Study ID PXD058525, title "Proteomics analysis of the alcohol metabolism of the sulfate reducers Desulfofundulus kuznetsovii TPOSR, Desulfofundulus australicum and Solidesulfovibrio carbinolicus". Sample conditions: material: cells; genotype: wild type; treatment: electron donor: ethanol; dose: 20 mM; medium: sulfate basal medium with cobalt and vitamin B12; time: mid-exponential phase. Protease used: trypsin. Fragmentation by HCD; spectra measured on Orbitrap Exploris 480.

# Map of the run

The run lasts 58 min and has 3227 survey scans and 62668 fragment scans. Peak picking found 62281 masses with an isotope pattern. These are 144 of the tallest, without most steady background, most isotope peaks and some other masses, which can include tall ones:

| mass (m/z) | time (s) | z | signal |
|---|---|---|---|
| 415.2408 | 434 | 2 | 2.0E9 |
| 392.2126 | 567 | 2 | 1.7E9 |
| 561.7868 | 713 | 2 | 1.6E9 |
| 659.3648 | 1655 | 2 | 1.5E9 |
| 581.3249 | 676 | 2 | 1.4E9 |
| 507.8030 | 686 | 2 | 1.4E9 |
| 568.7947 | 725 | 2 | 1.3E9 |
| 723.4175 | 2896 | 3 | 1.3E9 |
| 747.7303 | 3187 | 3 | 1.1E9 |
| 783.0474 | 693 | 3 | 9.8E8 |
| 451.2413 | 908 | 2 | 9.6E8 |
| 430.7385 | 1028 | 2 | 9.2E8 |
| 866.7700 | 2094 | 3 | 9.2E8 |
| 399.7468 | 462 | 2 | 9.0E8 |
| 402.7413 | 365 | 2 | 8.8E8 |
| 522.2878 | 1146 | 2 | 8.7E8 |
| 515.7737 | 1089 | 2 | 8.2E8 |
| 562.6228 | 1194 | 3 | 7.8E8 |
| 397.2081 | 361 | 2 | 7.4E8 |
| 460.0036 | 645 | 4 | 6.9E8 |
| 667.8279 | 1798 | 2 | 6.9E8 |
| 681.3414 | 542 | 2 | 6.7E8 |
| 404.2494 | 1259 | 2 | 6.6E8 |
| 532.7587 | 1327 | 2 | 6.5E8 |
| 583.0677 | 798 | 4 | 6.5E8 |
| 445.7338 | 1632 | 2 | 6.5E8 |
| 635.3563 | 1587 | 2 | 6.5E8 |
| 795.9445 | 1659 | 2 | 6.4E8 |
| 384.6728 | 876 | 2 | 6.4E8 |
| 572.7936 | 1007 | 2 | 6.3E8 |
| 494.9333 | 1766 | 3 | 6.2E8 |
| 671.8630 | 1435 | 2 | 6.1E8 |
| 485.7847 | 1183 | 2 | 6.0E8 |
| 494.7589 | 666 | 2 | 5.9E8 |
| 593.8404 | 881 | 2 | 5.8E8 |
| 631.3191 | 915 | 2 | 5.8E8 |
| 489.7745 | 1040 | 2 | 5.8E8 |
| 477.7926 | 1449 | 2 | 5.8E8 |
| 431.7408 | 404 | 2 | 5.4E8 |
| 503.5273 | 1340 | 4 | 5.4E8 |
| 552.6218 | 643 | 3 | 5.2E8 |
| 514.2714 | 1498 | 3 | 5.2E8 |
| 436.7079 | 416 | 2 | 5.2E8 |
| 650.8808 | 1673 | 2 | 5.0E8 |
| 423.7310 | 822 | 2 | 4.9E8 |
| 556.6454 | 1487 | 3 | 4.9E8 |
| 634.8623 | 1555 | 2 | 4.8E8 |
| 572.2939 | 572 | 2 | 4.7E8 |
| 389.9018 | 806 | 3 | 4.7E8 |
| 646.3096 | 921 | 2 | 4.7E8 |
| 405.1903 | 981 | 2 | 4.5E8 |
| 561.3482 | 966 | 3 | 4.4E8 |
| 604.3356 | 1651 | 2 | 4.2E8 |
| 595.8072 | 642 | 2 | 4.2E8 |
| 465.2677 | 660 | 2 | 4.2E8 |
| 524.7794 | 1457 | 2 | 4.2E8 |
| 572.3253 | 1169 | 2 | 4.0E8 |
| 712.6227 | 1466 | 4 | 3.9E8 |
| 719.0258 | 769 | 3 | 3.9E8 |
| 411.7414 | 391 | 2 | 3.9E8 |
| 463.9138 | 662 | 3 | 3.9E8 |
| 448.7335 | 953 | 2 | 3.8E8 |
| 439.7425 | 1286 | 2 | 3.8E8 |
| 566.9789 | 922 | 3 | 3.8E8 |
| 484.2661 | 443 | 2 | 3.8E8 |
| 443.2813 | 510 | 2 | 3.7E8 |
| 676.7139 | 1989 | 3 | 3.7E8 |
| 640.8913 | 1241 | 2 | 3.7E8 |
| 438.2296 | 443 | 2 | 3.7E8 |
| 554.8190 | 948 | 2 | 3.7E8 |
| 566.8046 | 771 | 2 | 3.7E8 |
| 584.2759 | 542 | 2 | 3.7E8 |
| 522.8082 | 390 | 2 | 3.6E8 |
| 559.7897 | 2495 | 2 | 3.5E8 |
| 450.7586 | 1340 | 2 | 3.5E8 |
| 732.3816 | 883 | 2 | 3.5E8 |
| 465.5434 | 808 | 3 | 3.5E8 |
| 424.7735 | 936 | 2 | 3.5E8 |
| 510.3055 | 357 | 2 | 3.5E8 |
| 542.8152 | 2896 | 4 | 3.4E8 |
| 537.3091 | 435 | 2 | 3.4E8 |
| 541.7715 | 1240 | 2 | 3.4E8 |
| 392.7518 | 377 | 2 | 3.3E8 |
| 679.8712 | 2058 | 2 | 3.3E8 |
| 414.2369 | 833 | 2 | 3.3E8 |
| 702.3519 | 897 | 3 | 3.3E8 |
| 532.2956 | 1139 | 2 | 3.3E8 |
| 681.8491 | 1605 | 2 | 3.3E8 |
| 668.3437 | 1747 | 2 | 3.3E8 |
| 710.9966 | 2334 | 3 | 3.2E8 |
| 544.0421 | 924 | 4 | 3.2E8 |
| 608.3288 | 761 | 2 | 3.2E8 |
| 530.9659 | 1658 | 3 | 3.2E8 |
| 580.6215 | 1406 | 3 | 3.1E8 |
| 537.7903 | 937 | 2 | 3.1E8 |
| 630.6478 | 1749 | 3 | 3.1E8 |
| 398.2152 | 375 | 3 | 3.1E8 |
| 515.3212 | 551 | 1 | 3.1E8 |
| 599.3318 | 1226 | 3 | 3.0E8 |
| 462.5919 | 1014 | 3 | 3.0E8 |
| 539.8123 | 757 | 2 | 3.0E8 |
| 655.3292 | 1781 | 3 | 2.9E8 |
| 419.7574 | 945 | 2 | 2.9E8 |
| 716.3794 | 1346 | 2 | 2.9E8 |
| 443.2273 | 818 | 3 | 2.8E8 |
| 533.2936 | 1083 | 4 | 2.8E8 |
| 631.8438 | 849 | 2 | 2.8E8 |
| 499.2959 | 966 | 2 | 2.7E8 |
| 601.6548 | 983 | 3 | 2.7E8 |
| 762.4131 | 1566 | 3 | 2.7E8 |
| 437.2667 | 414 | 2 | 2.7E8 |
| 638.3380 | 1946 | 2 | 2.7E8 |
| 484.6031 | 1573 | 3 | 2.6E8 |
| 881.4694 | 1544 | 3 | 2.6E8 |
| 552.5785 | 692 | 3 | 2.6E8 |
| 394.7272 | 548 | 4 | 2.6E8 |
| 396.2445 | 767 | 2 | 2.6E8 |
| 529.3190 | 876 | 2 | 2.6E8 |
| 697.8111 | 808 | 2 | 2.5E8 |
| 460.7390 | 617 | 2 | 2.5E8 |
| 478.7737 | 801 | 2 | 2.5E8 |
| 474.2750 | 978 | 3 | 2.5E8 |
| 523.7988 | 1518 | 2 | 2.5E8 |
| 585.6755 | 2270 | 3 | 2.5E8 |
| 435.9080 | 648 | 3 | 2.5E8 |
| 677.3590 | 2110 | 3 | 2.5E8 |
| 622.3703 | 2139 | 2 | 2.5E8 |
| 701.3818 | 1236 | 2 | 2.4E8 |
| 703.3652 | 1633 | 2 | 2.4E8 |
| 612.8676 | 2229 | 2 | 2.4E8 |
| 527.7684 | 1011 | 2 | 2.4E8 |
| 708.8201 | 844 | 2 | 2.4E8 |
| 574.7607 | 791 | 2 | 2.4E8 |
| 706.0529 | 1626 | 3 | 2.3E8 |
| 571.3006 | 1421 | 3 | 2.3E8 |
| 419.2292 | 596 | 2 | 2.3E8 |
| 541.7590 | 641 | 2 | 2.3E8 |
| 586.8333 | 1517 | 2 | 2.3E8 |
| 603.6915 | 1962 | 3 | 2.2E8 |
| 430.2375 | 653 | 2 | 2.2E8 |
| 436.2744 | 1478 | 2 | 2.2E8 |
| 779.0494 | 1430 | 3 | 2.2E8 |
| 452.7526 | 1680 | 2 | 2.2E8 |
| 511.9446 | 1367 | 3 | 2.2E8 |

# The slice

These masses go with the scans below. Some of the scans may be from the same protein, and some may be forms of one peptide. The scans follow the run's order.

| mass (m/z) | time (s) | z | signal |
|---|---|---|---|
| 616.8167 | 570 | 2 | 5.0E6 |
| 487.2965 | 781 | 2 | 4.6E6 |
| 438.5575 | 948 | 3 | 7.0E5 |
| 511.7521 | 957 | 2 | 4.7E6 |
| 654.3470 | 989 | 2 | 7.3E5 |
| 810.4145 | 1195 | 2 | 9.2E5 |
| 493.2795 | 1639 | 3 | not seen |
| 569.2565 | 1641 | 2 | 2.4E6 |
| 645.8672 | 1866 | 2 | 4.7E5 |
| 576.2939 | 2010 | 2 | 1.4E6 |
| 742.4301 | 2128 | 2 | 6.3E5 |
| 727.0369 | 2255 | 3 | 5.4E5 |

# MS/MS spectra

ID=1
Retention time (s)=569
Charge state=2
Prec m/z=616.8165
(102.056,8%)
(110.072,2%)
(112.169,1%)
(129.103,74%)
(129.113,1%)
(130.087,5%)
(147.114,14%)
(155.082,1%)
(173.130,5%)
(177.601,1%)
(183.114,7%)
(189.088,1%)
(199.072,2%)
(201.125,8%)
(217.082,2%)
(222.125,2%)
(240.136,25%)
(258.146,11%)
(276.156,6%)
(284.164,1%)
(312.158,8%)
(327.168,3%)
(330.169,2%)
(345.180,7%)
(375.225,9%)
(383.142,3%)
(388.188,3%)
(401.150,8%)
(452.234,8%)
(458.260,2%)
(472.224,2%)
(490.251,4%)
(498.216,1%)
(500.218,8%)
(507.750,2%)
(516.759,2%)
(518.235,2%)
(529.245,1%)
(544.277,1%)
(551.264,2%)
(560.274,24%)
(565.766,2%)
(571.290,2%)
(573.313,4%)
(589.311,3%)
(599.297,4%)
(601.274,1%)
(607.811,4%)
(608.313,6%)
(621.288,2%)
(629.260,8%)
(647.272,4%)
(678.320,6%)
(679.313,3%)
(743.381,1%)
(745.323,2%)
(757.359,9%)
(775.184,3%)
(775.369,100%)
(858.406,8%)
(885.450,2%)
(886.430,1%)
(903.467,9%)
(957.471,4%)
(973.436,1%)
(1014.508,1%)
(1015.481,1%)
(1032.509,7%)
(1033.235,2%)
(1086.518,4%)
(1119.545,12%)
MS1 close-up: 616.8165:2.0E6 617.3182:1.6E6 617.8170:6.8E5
Suggested sequence: ISEKPGMDVEK, 0.99
From: N-acetyltransferase (C3Y92_01725, A0A4P6HGG4, Solidesulfovibrio carbinolicus)
Interpreted peaks: imm(E) = 102.056 | y(1)-H2O+ = 129.103 | y(1)-NH3+ = 130.087 | y(1)+ = 147.114 | int PG = 155.082 | a(2)+ = 173.130 | b(2)-H2O+ = 183.114 | int SE-CO = 189.088 | int SE-H2O = 199.072 | b(2)+ = 201.125 | int SE = 217.082 | y(2)-H2O+ = 258.146 | y(2)+ = 276.156 | b(3)-H2O+ = 312.158 | int SEK-H2O = 327.168 | b(3)+ = 330.169 | int SEK = 345.180 | y(3)+ = 375.225 | y(7)++ = 388.188 | int PGMD = 401.150 | y(8)++ = 452.234 | b(4)+ = 458.260 | y(4)+ = 490.251 | int PGMDV = 500.218 | y(9)-H2O++ = 507.750 | y(9)++ = 516.759 | y(10)-H2O++ = 551.264 | y(10)++ = 560.274 | prec-H2O++ = 607.811 | prec-H2O++ M+1 = 608.313 | y(5)+ = 621.288 | int PGMDVE = 629.260 | y(6)+ = 678.320 | b(7)+ = 743.381 | y(7)-H2O+ = 757.359 | y(7)+ = 775.369 | b(8)+ = 858.406 | y(8)-H2O+ = 885.450 | y(8)-NH3+ = 886.430 | y(8)+ = 903.467 | b(9)+ = 957.471 | y(9)-H2O+ = 1014.508 | y(9)-NH3+ = 1015.481 | y(9)+ = 1032.509 | b(10)+ = 1086.518 | y(10)+ = 1119.545

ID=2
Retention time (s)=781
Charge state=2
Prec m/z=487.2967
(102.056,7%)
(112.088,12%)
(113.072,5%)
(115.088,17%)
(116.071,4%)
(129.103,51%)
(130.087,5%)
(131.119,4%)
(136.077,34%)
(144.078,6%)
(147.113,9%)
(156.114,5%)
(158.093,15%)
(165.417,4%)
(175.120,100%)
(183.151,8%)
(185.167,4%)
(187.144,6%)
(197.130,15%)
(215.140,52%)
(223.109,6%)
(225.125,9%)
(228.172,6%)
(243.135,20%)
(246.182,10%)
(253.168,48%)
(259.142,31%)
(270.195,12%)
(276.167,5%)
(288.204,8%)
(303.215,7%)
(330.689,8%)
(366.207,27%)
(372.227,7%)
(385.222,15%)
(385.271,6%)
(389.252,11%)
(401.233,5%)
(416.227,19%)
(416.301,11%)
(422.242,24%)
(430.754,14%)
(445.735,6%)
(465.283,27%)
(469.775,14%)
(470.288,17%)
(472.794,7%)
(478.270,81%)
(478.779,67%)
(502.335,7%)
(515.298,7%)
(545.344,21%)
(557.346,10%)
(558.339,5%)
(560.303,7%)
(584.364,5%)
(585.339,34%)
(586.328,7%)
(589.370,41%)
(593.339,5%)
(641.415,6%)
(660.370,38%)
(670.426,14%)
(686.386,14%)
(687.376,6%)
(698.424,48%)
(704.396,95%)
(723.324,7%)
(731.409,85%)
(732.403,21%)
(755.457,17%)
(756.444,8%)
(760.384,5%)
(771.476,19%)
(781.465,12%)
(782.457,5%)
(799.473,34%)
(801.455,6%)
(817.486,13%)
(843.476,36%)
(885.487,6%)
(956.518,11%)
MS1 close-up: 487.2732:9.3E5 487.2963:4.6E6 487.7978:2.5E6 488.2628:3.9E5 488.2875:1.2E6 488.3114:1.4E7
Suggested sequence: LRDSILTR, 0.99
From: N-acetyltransferase (C3Y92_01725, A0A4P6HGG4, Solidesulfovibrio carbinolicus)
Interpreted peaks: imm(R-NH3) = 112.088 | y(1)-NH3+ = 158.093 | y(1)+ = 175.120 | int LT-CO = 187.144 | int LT-H2O = 197.130 | int LT = 215.140 | b(2)-NH3+ = 253.168 | y(2)-NH3+ = 259.142 | b(2)+ = 270.195 | y(2)+ = 276.167 | y(3)-NH3+ = 372.227 | b(3)+ = 385.222 | y(3)+ = 389.252 | y(7)-NH3++ = 422.242 | y(7)++ = 430.754 | prec-NH3++ = 478.779 | y(4)+ = 502.335 | a(5)+ = 557.346 | b(5)+ = 585.339 | y(5)+ = 589.370 | a(6)+ = 670.426 | y(6)-H2O+ = 686.386 | y(6)-NH3+ = 687.376 | b(6)+ = 698.424 | y(6)+ = 704.396 | a(7)+ = 771.476 | b(7)-H2O+ = 781.465 | b(7)+ = 799.473 | y(7)-NH3+ = 843.476

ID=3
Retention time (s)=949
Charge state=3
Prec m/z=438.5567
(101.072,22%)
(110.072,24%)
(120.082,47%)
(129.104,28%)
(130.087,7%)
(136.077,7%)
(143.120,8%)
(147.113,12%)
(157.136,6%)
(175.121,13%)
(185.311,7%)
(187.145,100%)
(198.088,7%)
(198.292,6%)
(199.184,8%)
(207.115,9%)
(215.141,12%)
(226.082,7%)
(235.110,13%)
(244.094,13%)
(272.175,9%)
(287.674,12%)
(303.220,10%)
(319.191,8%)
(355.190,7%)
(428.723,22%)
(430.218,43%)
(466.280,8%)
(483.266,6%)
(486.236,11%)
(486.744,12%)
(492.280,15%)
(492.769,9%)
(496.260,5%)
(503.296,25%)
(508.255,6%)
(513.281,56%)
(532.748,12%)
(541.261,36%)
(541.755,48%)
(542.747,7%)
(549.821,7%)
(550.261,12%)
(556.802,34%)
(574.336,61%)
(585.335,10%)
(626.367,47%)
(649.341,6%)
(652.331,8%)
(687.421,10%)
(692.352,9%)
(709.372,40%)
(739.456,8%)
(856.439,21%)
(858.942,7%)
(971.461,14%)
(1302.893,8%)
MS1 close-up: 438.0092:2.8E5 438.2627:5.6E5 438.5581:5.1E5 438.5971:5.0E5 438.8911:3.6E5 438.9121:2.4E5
Suggested sequence: TLQDFGGERYK, 0.99
From: N-acetyltransferase (C3Y92_01725, A0A4P6HGG4, Solidesulfovibrio carbinolicus)
Interpreted peaks: imm(Q) = 101.072 | imm(F) = 120.082 | y(1)-H2O+ = 129.104 | y(1)-NH3+ = 130.087 | imm(Y) = 136.077 | y(1)+ = 147.113 | a(2)+ = 187.145 | b(2)+ = 215.141 | int QD = 244.094 | y(6)++ = 355.190 | y(7)++ = 428.723 | y(3)+ = 466.280 | y(8)++ = 486.236 | y(9)-H2O++ = 541.261 | y(9)-NH3++ = 541.755 | y(9)++ = 550.261 | y(5)+ = 652.331 | y(6)-NH3+ = 692.352 | y(6)+ = 709.372 | y(7)+ = 856.439 | y(8)+ = 971.461
Apparently also in the isolation window: RAVADLLAAEKR, charge 3, m/z 438.26; its peaks: y(1)+ = 175.121 | y(4)+ = 503.296 | b(5)+ = 513.281 | y(5)+ = 574.336 | b(6)+ = 626.367 | y(6)+ = 687.421 | b(7)+ = 739.456

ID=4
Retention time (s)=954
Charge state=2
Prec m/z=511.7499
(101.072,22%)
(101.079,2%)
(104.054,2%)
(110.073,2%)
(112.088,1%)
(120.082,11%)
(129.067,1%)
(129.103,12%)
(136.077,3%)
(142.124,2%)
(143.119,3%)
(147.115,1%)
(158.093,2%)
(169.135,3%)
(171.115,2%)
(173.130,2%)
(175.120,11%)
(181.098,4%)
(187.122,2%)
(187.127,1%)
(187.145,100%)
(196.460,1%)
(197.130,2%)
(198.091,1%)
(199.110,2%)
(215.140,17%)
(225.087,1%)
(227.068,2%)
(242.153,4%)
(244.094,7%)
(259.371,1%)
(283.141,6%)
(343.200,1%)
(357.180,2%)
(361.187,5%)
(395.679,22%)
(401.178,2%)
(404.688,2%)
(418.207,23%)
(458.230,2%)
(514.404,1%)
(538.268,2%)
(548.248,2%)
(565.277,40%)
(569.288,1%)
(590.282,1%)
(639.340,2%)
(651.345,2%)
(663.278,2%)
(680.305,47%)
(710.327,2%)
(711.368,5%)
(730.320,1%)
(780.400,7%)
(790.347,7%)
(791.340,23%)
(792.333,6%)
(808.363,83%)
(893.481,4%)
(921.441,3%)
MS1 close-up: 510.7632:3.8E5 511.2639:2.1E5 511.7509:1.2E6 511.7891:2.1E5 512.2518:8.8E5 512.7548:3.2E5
Compared with scan 3, the neutral mass is about 291.16 Da lighter. Recurring here: scan 3's b(2)+. Shifted by that mass, divided by the ion's charge: scan 3's y(3)+ to 175.120 (y(1)+ here), y(6)+ to 418.207 (y(4)+ here), y(7)+ to 565.277 (y(5)+ here), y(7)++ to 283.141 (y(5)++ here), y(8)+ to 680.305 (y(6)+ here).
Suggested sequence: TLQDFGGER, 0.99
From: N-acetyltransferase (C3Y92_01725, A0A4P6HGG4, Solidesulfovibrio carbinolicus)
Interpreted peaks: imm(Q) = 101.072 | imm(R-NH3) = 112.088 | imm(F) = 120.082 | y(1)-NH3+ = 158.093 | y(1)+ = 175.120 | a(2)+ = 187.145 | b(2)-H2O+ = 197.130 | b(2)+ = 215.140 | int LQ = 242.153 | int QD = 244.094 | y(5)++ = 283.141 | b(3)+ = 343.200 | int LQD = 357.180 | y(3)+ = 361.187 | y(7)-H2O++ = 395.679 | y(4)-NH3+ = 401.178 | y(7)++ = 404.688 | y(4)+ = 418.207 | b(4)+ = 458.230 | y(5)-NH3+ = 548.248 | y(5)+ = 565.277 | y(6)-NH3+ = 663.278 | y(6)+ = 680.305 | y(7)-H2O+ = 790.347 | y(7)-NH3+ = 791.340 | y(7)+ = 808.363 | y(8)+ = 921.441

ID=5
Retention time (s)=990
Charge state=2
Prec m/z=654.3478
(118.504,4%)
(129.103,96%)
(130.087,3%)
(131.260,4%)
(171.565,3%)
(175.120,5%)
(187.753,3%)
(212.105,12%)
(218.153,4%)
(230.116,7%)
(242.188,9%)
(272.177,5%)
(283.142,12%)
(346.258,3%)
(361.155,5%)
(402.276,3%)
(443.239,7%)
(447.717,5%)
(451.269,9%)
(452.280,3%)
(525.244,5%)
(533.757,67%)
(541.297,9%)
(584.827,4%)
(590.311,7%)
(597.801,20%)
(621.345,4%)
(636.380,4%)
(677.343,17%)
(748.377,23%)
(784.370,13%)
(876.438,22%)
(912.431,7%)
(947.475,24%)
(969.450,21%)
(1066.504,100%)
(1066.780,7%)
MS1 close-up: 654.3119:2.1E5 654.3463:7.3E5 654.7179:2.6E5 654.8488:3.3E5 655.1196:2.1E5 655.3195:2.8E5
Suggested sequence: IKPGQMSDIYR, 0.99
From: Uncharacterized protein (C3Y92_05655, A0A4P6HJV3, Solidesulfovibrio carbinolicus)
Interpreted peaks: y(1)+ = 175.120 | b(2)+ = 242.188 | int PGQ = 283.142 | y(7)-H2O++ = 447.717 | y(3)+ = 451.269 | y(9)-NH3++ = 525.244 | y(9)++ = 533.757 | y(10)++ = 597.801 | y(6)+ = 784.370 | y(7)+ = 912.431 | y(8)+ = 969.450 | y(9)+ = 1066.504
Apparently also in the isolation window: ASAMAQASFGNPR, charge 2, m/z 654.31; its peaks: b(3)+ = 230.116 | b(4)+ = 361.155 | y(4)+ = 443.239 | y(5)+ = 590.311 | y(6)+ = 677.343 | y(7)+ = 748.377 | y(8)+ = 876.438 | y(9)+ = 947.475

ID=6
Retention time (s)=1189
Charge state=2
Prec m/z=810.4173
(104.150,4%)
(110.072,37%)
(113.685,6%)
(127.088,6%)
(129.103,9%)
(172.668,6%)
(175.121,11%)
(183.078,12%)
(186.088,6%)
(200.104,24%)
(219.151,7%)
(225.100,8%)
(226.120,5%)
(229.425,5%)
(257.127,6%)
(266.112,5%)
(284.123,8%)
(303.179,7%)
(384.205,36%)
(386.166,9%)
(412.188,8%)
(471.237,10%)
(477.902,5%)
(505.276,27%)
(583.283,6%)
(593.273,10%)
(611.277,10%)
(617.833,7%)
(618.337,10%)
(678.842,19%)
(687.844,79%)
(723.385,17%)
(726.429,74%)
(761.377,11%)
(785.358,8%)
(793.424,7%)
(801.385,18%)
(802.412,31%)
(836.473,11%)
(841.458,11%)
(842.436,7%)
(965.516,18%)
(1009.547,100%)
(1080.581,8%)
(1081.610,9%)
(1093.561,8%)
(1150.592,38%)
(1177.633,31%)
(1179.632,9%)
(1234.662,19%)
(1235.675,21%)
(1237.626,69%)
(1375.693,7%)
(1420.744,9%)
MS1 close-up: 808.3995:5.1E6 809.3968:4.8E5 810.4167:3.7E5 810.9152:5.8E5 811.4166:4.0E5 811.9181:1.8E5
Suggested sequence: AQGEGPAPADPAALAGAR, 0.99
From: Aldehyde ferredoxin oxidoreductase (C3Y92_15385, A0A4P6HMS6, Solidesulfovibrio carbinolicus)
Interpreted peaks: y(1)+ = 175.121 | b(2)-NH3+ = 183.078 | b(2)+ = 200.104 | int GPA = 226.120 | b(3)+ = 257.127 | int EGP-H2O = 266.112 | int EGP = 284.123 | y(3)+ = 303.179 | b(4)+ = 386.166 | y(11)++ = 505.276 | a(7)+ = 583.283 | b(7)-H2O+ = 593.273 | b(7)+ = 611.277 | y(14)++ = 617.833 | y(14)++ M+1 = 618.337 | y(8)+ = 726.429 | y(9)+ = 841.458 | y(11)+ = 1009.547 | y(12)+ = 1080.581 | y(13)+ = 1177.633 | y(14)+ = 1234.662 | y(14)+ M+1 = 1235.675 | y(16)+ = 1420.744

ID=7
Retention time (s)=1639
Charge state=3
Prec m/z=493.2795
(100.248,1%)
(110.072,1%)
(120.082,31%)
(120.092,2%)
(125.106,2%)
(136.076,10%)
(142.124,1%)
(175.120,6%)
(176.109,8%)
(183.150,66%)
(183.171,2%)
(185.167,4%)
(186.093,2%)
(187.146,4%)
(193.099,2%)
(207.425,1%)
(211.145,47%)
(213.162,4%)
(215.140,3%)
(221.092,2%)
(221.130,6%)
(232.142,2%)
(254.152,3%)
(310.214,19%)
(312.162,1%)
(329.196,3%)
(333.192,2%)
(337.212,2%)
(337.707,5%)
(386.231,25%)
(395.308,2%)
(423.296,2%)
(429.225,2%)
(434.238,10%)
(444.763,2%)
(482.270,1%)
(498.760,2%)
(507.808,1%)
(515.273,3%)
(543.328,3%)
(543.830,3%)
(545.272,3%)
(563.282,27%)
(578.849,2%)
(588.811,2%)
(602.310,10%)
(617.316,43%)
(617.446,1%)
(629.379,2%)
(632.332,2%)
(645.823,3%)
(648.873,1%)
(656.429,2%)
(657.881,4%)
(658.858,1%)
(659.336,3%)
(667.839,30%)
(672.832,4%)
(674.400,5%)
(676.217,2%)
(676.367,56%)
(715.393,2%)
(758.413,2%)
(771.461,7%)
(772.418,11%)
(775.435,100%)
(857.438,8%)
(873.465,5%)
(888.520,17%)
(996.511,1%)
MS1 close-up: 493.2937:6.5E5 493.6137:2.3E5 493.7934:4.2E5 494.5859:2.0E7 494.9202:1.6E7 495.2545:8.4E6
Suggested sequence: YGTAALLDLTAGRR, 0.90
From: Aldehyde ferredoxin oxidoreductase (C3Y92_15385, A0A4P6HMS6, Solidesulfovibrio carbinolicus)
Interpreted peaks: imm(Y) = 136.076 | y(1)+ = 175.120 | a(2)+ = 193.099 | b(2)+ = 221.092 | y(6)++ = 337.212 | y(11)+++ = 386.231 | y(9)++ = 507.808 | y(10)++ = 543.328 | y(10)++ M+1 = 543.830 | y(11)++ = 578.849 | y(12)++ = 629.379 | y(13)-H2O++ = 648.873 | y(13)++ = 657.881

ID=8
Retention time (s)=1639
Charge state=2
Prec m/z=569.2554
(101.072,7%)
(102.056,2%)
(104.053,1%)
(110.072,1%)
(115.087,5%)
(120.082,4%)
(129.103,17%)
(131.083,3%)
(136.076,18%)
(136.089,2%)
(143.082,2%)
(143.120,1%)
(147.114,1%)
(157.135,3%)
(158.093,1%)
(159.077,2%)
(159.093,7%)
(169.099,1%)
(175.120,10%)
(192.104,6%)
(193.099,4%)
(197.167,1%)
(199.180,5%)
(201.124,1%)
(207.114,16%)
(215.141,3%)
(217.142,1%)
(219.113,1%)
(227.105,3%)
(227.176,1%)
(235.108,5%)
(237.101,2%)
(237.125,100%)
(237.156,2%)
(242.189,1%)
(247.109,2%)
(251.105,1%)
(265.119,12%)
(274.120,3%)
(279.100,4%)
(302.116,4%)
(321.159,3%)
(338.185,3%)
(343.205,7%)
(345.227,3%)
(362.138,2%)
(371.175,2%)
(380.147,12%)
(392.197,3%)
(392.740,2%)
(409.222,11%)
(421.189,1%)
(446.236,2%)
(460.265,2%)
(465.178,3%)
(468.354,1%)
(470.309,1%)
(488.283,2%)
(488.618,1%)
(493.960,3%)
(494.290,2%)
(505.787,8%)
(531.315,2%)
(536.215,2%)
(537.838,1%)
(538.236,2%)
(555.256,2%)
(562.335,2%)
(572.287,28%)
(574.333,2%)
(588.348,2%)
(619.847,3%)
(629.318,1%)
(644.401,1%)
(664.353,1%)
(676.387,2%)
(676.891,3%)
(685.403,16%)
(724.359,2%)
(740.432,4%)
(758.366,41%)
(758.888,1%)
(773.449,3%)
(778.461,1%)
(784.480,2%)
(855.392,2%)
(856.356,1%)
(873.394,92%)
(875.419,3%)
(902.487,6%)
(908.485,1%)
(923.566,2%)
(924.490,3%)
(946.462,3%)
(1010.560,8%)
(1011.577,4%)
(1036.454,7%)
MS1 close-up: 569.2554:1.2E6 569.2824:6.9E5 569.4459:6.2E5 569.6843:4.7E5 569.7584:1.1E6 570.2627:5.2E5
Suggested sequence: TYDWYAYR, 0.99
From: N-acetyltransferase (C3Y92_01725, A0A4P6HGG4, Solidesulfovibrio carbinolicus)
Interpreted peaks: imm(Y) = 136.076 | y(1)-NH3+ = 158.093 | imm(W) = 159.093 | y(1)+ = 175.120 | int YA-CO = 207.114 | int YA = 235.108 | a(2)+ = 237.125 | b(2)-H2O+ = 247.109 | int YD-CO = 251.105 | b(2)+ = 265.119 | int DW-CO = 274.120 | int YD = 279.100 | int DW = 302.116 | y(2)-NH3+ = 321.159 | y(2)+ = 338.185 | b(3)-H2O+ = 362.138 | y(5)-NH3++ = 371.175 | b(3)+ = 380.147 | y(3)-NH3+ = 392.197 | y(3)+ = 409.222 | int WYA = 421.189 | int YDW = 465.178 | int DWYA = 536.215 | y(4)-NH3+ = 555.256 | y(4)+ = 572.287 | y(5)+ = 758.366 | y(6)+ = 873.394 | y(7)+ = 1036.454

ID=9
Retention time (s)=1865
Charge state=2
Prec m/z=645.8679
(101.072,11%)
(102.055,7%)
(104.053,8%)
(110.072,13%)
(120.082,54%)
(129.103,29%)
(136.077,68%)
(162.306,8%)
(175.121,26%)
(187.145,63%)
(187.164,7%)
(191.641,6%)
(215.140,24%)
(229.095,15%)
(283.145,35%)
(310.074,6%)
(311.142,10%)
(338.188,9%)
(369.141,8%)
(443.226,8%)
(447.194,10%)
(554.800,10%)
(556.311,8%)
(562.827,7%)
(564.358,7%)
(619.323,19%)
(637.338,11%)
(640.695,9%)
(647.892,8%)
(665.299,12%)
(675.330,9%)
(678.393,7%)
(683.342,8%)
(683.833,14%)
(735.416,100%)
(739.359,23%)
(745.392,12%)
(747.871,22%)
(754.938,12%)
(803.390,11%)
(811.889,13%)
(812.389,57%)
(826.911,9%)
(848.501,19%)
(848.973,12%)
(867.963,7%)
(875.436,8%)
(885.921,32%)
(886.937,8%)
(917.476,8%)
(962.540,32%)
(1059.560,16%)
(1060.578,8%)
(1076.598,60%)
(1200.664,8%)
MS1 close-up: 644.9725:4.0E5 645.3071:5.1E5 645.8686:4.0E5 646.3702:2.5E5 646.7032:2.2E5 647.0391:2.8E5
Suggested sequence: TLNNLGNLLYR, 0.99
From: Uncharacterized protein (C3Y92_05655, A0A4P6HJV3, Solidesulfovibrio carbinolicus)
Interpreted peaks: imm(Y) = 136.077 | y(1)+ = 175.121 | a(2)+ = 187.145 | b(2)+ = 215.140 | int NN = 229.095 | y(2)+ = 338.188 | b(4)+ = 443.226 | b(5)+ = 556.311 | y(4)+ = 564.358 | prec-NH3++ = 637.338 | y(5)+ = 678.393 | y(6)+ = 735.416 | y(7)+ = 848.501 | y(8)+ = 962.540 | y(9)-NH3+ = 1059.560 | y(9)+ = 1076.598

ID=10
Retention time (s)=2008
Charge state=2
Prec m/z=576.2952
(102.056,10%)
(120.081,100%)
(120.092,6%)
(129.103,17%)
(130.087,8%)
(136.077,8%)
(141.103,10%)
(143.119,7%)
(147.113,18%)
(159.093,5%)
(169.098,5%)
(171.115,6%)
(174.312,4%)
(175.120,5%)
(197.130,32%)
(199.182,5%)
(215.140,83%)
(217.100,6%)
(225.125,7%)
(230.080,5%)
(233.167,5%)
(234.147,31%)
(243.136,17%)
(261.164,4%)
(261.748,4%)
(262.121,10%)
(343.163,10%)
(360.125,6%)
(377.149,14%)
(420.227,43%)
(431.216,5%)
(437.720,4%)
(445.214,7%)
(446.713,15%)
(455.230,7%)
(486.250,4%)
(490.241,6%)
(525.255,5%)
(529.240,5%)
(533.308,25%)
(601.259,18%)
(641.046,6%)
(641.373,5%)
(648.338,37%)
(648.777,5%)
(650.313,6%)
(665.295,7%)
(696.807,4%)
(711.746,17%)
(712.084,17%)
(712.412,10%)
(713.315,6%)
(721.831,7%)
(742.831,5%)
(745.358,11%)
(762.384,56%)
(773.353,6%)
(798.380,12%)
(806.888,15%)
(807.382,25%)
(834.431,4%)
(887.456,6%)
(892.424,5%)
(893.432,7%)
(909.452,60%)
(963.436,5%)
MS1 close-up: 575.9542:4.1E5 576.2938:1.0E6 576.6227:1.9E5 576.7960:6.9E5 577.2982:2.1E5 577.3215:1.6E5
Suggested sequence: ELFNDIWSK, 0.99
From: N-acetyltransferase (C3Y92_01725, A0A4P6HGG4, Solidesulfovibrio carbinolicus)
Interpreted peaks: a(1)+ = 102.056 | imm(F) = 120.081 | y(1)-H2O+ = 129.103 | y(1)-NH3+ = 130.087 | y(1)+ = 147.113 | imm(W) = 159.093 | a(2)+ = 215.140 | b(2)-H2O+ = 225.125 | int ND = 230.080 | int LF-CO = 233.167 | y(2)+ = 234.147 | b(2)+ = 243.136 | int LF = 261.164 | int FN = 262.121 | int NDI = 343.163 | int FND = 377.149 | y(3)+ = 420.227 | y(7)-NH3++ = 446.713 | y(7)++ = 455.230 | int NDIW = 529.240 | y(4)+ = 533.308 | b(5)-H2O+ = 601.259 | y(5)+ = 648.338 | y(6)-NH3+ = 745.358 | y(6)+ = 762.384 | y(7)-NH3+ = 892.424 | y(7)+ = 909.452

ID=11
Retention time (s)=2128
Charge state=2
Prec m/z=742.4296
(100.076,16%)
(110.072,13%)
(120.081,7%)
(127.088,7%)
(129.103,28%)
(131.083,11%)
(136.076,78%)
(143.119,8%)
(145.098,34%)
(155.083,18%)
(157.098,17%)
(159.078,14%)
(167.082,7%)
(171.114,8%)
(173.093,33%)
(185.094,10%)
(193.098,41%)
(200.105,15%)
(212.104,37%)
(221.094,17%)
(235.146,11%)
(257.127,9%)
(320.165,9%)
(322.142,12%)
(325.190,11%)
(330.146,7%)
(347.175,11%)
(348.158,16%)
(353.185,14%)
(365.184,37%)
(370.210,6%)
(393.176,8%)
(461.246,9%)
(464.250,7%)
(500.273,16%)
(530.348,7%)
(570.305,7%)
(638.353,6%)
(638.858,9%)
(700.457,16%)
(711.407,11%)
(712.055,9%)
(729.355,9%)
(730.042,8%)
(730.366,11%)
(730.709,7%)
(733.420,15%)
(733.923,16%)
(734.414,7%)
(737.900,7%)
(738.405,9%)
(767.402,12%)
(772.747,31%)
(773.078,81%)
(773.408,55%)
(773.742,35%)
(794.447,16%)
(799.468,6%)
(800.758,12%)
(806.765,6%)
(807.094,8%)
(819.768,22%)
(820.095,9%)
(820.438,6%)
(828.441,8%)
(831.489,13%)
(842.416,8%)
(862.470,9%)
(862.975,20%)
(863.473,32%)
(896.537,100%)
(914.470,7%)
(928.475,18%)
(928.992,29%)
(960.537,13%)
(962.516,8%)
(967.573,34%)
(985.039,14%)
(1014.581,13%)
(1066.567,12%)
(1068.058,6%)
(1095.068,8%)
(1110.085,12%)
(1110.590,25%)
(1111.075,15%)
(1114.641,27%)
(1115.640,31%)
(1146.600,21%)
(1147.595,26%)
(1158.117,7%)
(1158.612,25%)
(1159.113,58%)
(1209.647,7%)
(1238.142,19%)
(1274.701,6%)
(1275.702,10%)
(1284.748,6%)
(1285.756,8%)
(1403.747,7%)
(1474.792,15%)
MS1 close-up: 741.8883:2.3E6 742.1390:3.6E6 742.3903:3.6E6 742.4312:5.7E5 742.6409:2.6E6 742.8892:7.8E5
Suggested sequence: QAGLFAPGAAALLAGR, 0.90
From: Aldehyde ferredoxin oxidoreductase (C3Y92_15385, A0A4P6HMS6, Solidesulfovibrio carbinolicus)
Interpreted peaks: imm(F) = 120.081 | b(2)+ = 200.105 | b(3)+ = 257.127 | b(4)-NH3+ = 353.185 | b(4)+ = 370.210 | b(6)-H2O+ = 570.305 | prec-H2O++ = 733.420 | prec-H2O++ M+1 = 733.923 | y(10)+ = 896.537 | y(11)+ = 967.573 | y(12)+ = 1114.641 | y(12)+ M+1 = 1115.640 | y(14)+ = 1284.748 | y(14)+ M+1 = 1285.756
Apparently also in the isolation window: ATGYVGTPSYLMHLAQKGEEMGLNLRK, charge 4, m/z 741.89; its peaks: b(2)+ = 173.093 | b(4)+ = 393.176 | y(4)+ = 530.348 | y(7)+ = 831.489 | y(8)+ = 960.537 | y(10)+ = 1146.600 | y(11)+ = 1274.701

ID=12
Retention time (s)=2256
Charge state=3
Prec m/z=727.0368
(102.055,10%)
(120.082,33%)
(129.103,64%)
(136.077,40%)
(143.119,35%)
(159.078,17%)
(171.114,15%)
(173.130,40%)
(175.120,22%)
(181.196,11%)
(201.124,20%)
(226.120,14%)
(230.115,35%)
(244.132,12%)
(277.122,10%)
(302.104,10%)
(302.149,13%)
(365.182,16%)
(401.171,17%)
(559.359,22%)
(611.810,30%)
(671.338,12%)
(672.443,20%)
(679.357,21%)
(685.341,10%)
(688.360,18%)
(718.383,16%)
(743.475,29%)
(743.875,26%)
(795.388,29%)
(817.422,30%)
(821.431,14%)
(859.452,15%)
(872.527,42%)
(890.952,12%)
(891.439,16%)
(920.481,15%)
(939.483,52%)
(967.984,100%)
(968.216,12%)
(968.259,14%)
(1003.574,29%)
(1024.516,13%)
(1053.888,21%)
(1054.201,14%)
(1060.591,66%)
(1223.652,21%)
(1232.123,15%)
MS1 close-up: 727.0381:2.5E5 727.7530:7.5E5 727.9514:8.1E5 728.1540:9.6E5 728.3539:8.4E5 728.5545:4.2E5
Suggested sequence: DKGPFFEFGQAEYFLARR via the M+1 peak, 0.90
From: N-acetyltransferase (C3Y92_01725, A0A4P6HGG4, Solidesulfovibrio carbinolicus)
Interpreted peaks: imm(E) = 102.055 | imm(F) = 120.082 | imm(Y) = 136.077 | y(1)+ = 175.120 | b(2)-H2O+ = 226.120 | b(2)+ = 244.132 | y(11)++ = 679.357 | y(17)+++ = 688.360 | y(12)++ = 743.875 | y(13)++ = 817.422 | y(14)++ = 890.952 | y(15)++ = 939.483 | y(16)++ = 967.984

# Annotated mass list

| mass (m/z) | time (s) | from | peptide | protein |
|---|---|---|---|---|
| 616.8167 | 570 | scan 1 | ISEKPGMDVEK | N-acetyltransferase (A0A4P6HGG4) |
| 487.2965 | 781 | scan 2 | LRDSILTR | N-acetyltransferase (A0A4P6HGG4) |
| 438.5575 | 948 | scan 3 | TLQDFGGERYK | N-acetyltransferase (A0A4P6HGG4) |
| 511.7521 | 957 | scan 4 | TLQDFGGER | N-acetyltransferase (A0A4P6HGG4) |
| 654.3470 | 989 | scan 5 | IKPGQMSDIYR | Uncharacterized protein (A0A4P6HJV3) |
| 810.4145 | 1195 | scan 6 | AQGEGPAPADPAALAGAR | Aldehyde ferredoxin oxidoreductase (A0A4P6HMS6) |
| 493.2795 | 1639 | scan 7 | YGTAALLDLTAGRR | Aldehyde ferredoxin oxidoreductase (A0A4P6HMS6) |
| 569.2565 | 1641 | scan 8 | TYDWYAYR | N-acetyltransferase (A0A4P6HGG4) |
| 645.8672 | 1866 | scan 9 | TLNNLGNLLYR | Uncharacterized protein (A0A4P6HJV3) |
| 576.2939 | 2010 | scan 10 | ELFNDIWSK | N-acetyltransferase (A0A4P6HGG4) |
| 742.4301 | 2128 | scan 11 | QAGLFAPGAAALLAGR | Aldehyde ferredoxin oxidoreductase (A0A4P6HMS6) |
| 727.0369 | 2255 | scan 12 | DKGPFFEFGQAEYFLARR via the M+1 peak | N-acetyltransferase (A0A4P6HGG4) |

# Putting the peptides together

- Scans 1, 2, 3, 4, 8, 10 and 12: 7 peptides of N-acetyltransferase (C3Y92_01725, A0A4P6HGG4, Solidesulfovibrio carbinolicus). These scans cover residues 49-66, 170-188, 192-199, 221-229 and 360-370 of its 379 residues.
- Scans 5 and 9: 2 peptides of Uncharacterized protein (C3Y92_05655, A0A4P6HJV3, Solidesulfovibrio carbinolicus). These scans cover residues 175-185 and 720-730 of its 983 residues.
- Scans 6, 7 and 11: 3 peptides of Aldehyde ferredoxin oxidoreductase (C3Y92_15385, A0A4P6HMS6, Solidesulfovibrio carbinolicus). These scans cover residues 201-218, 240-253 and 334-349 of its 571 residues.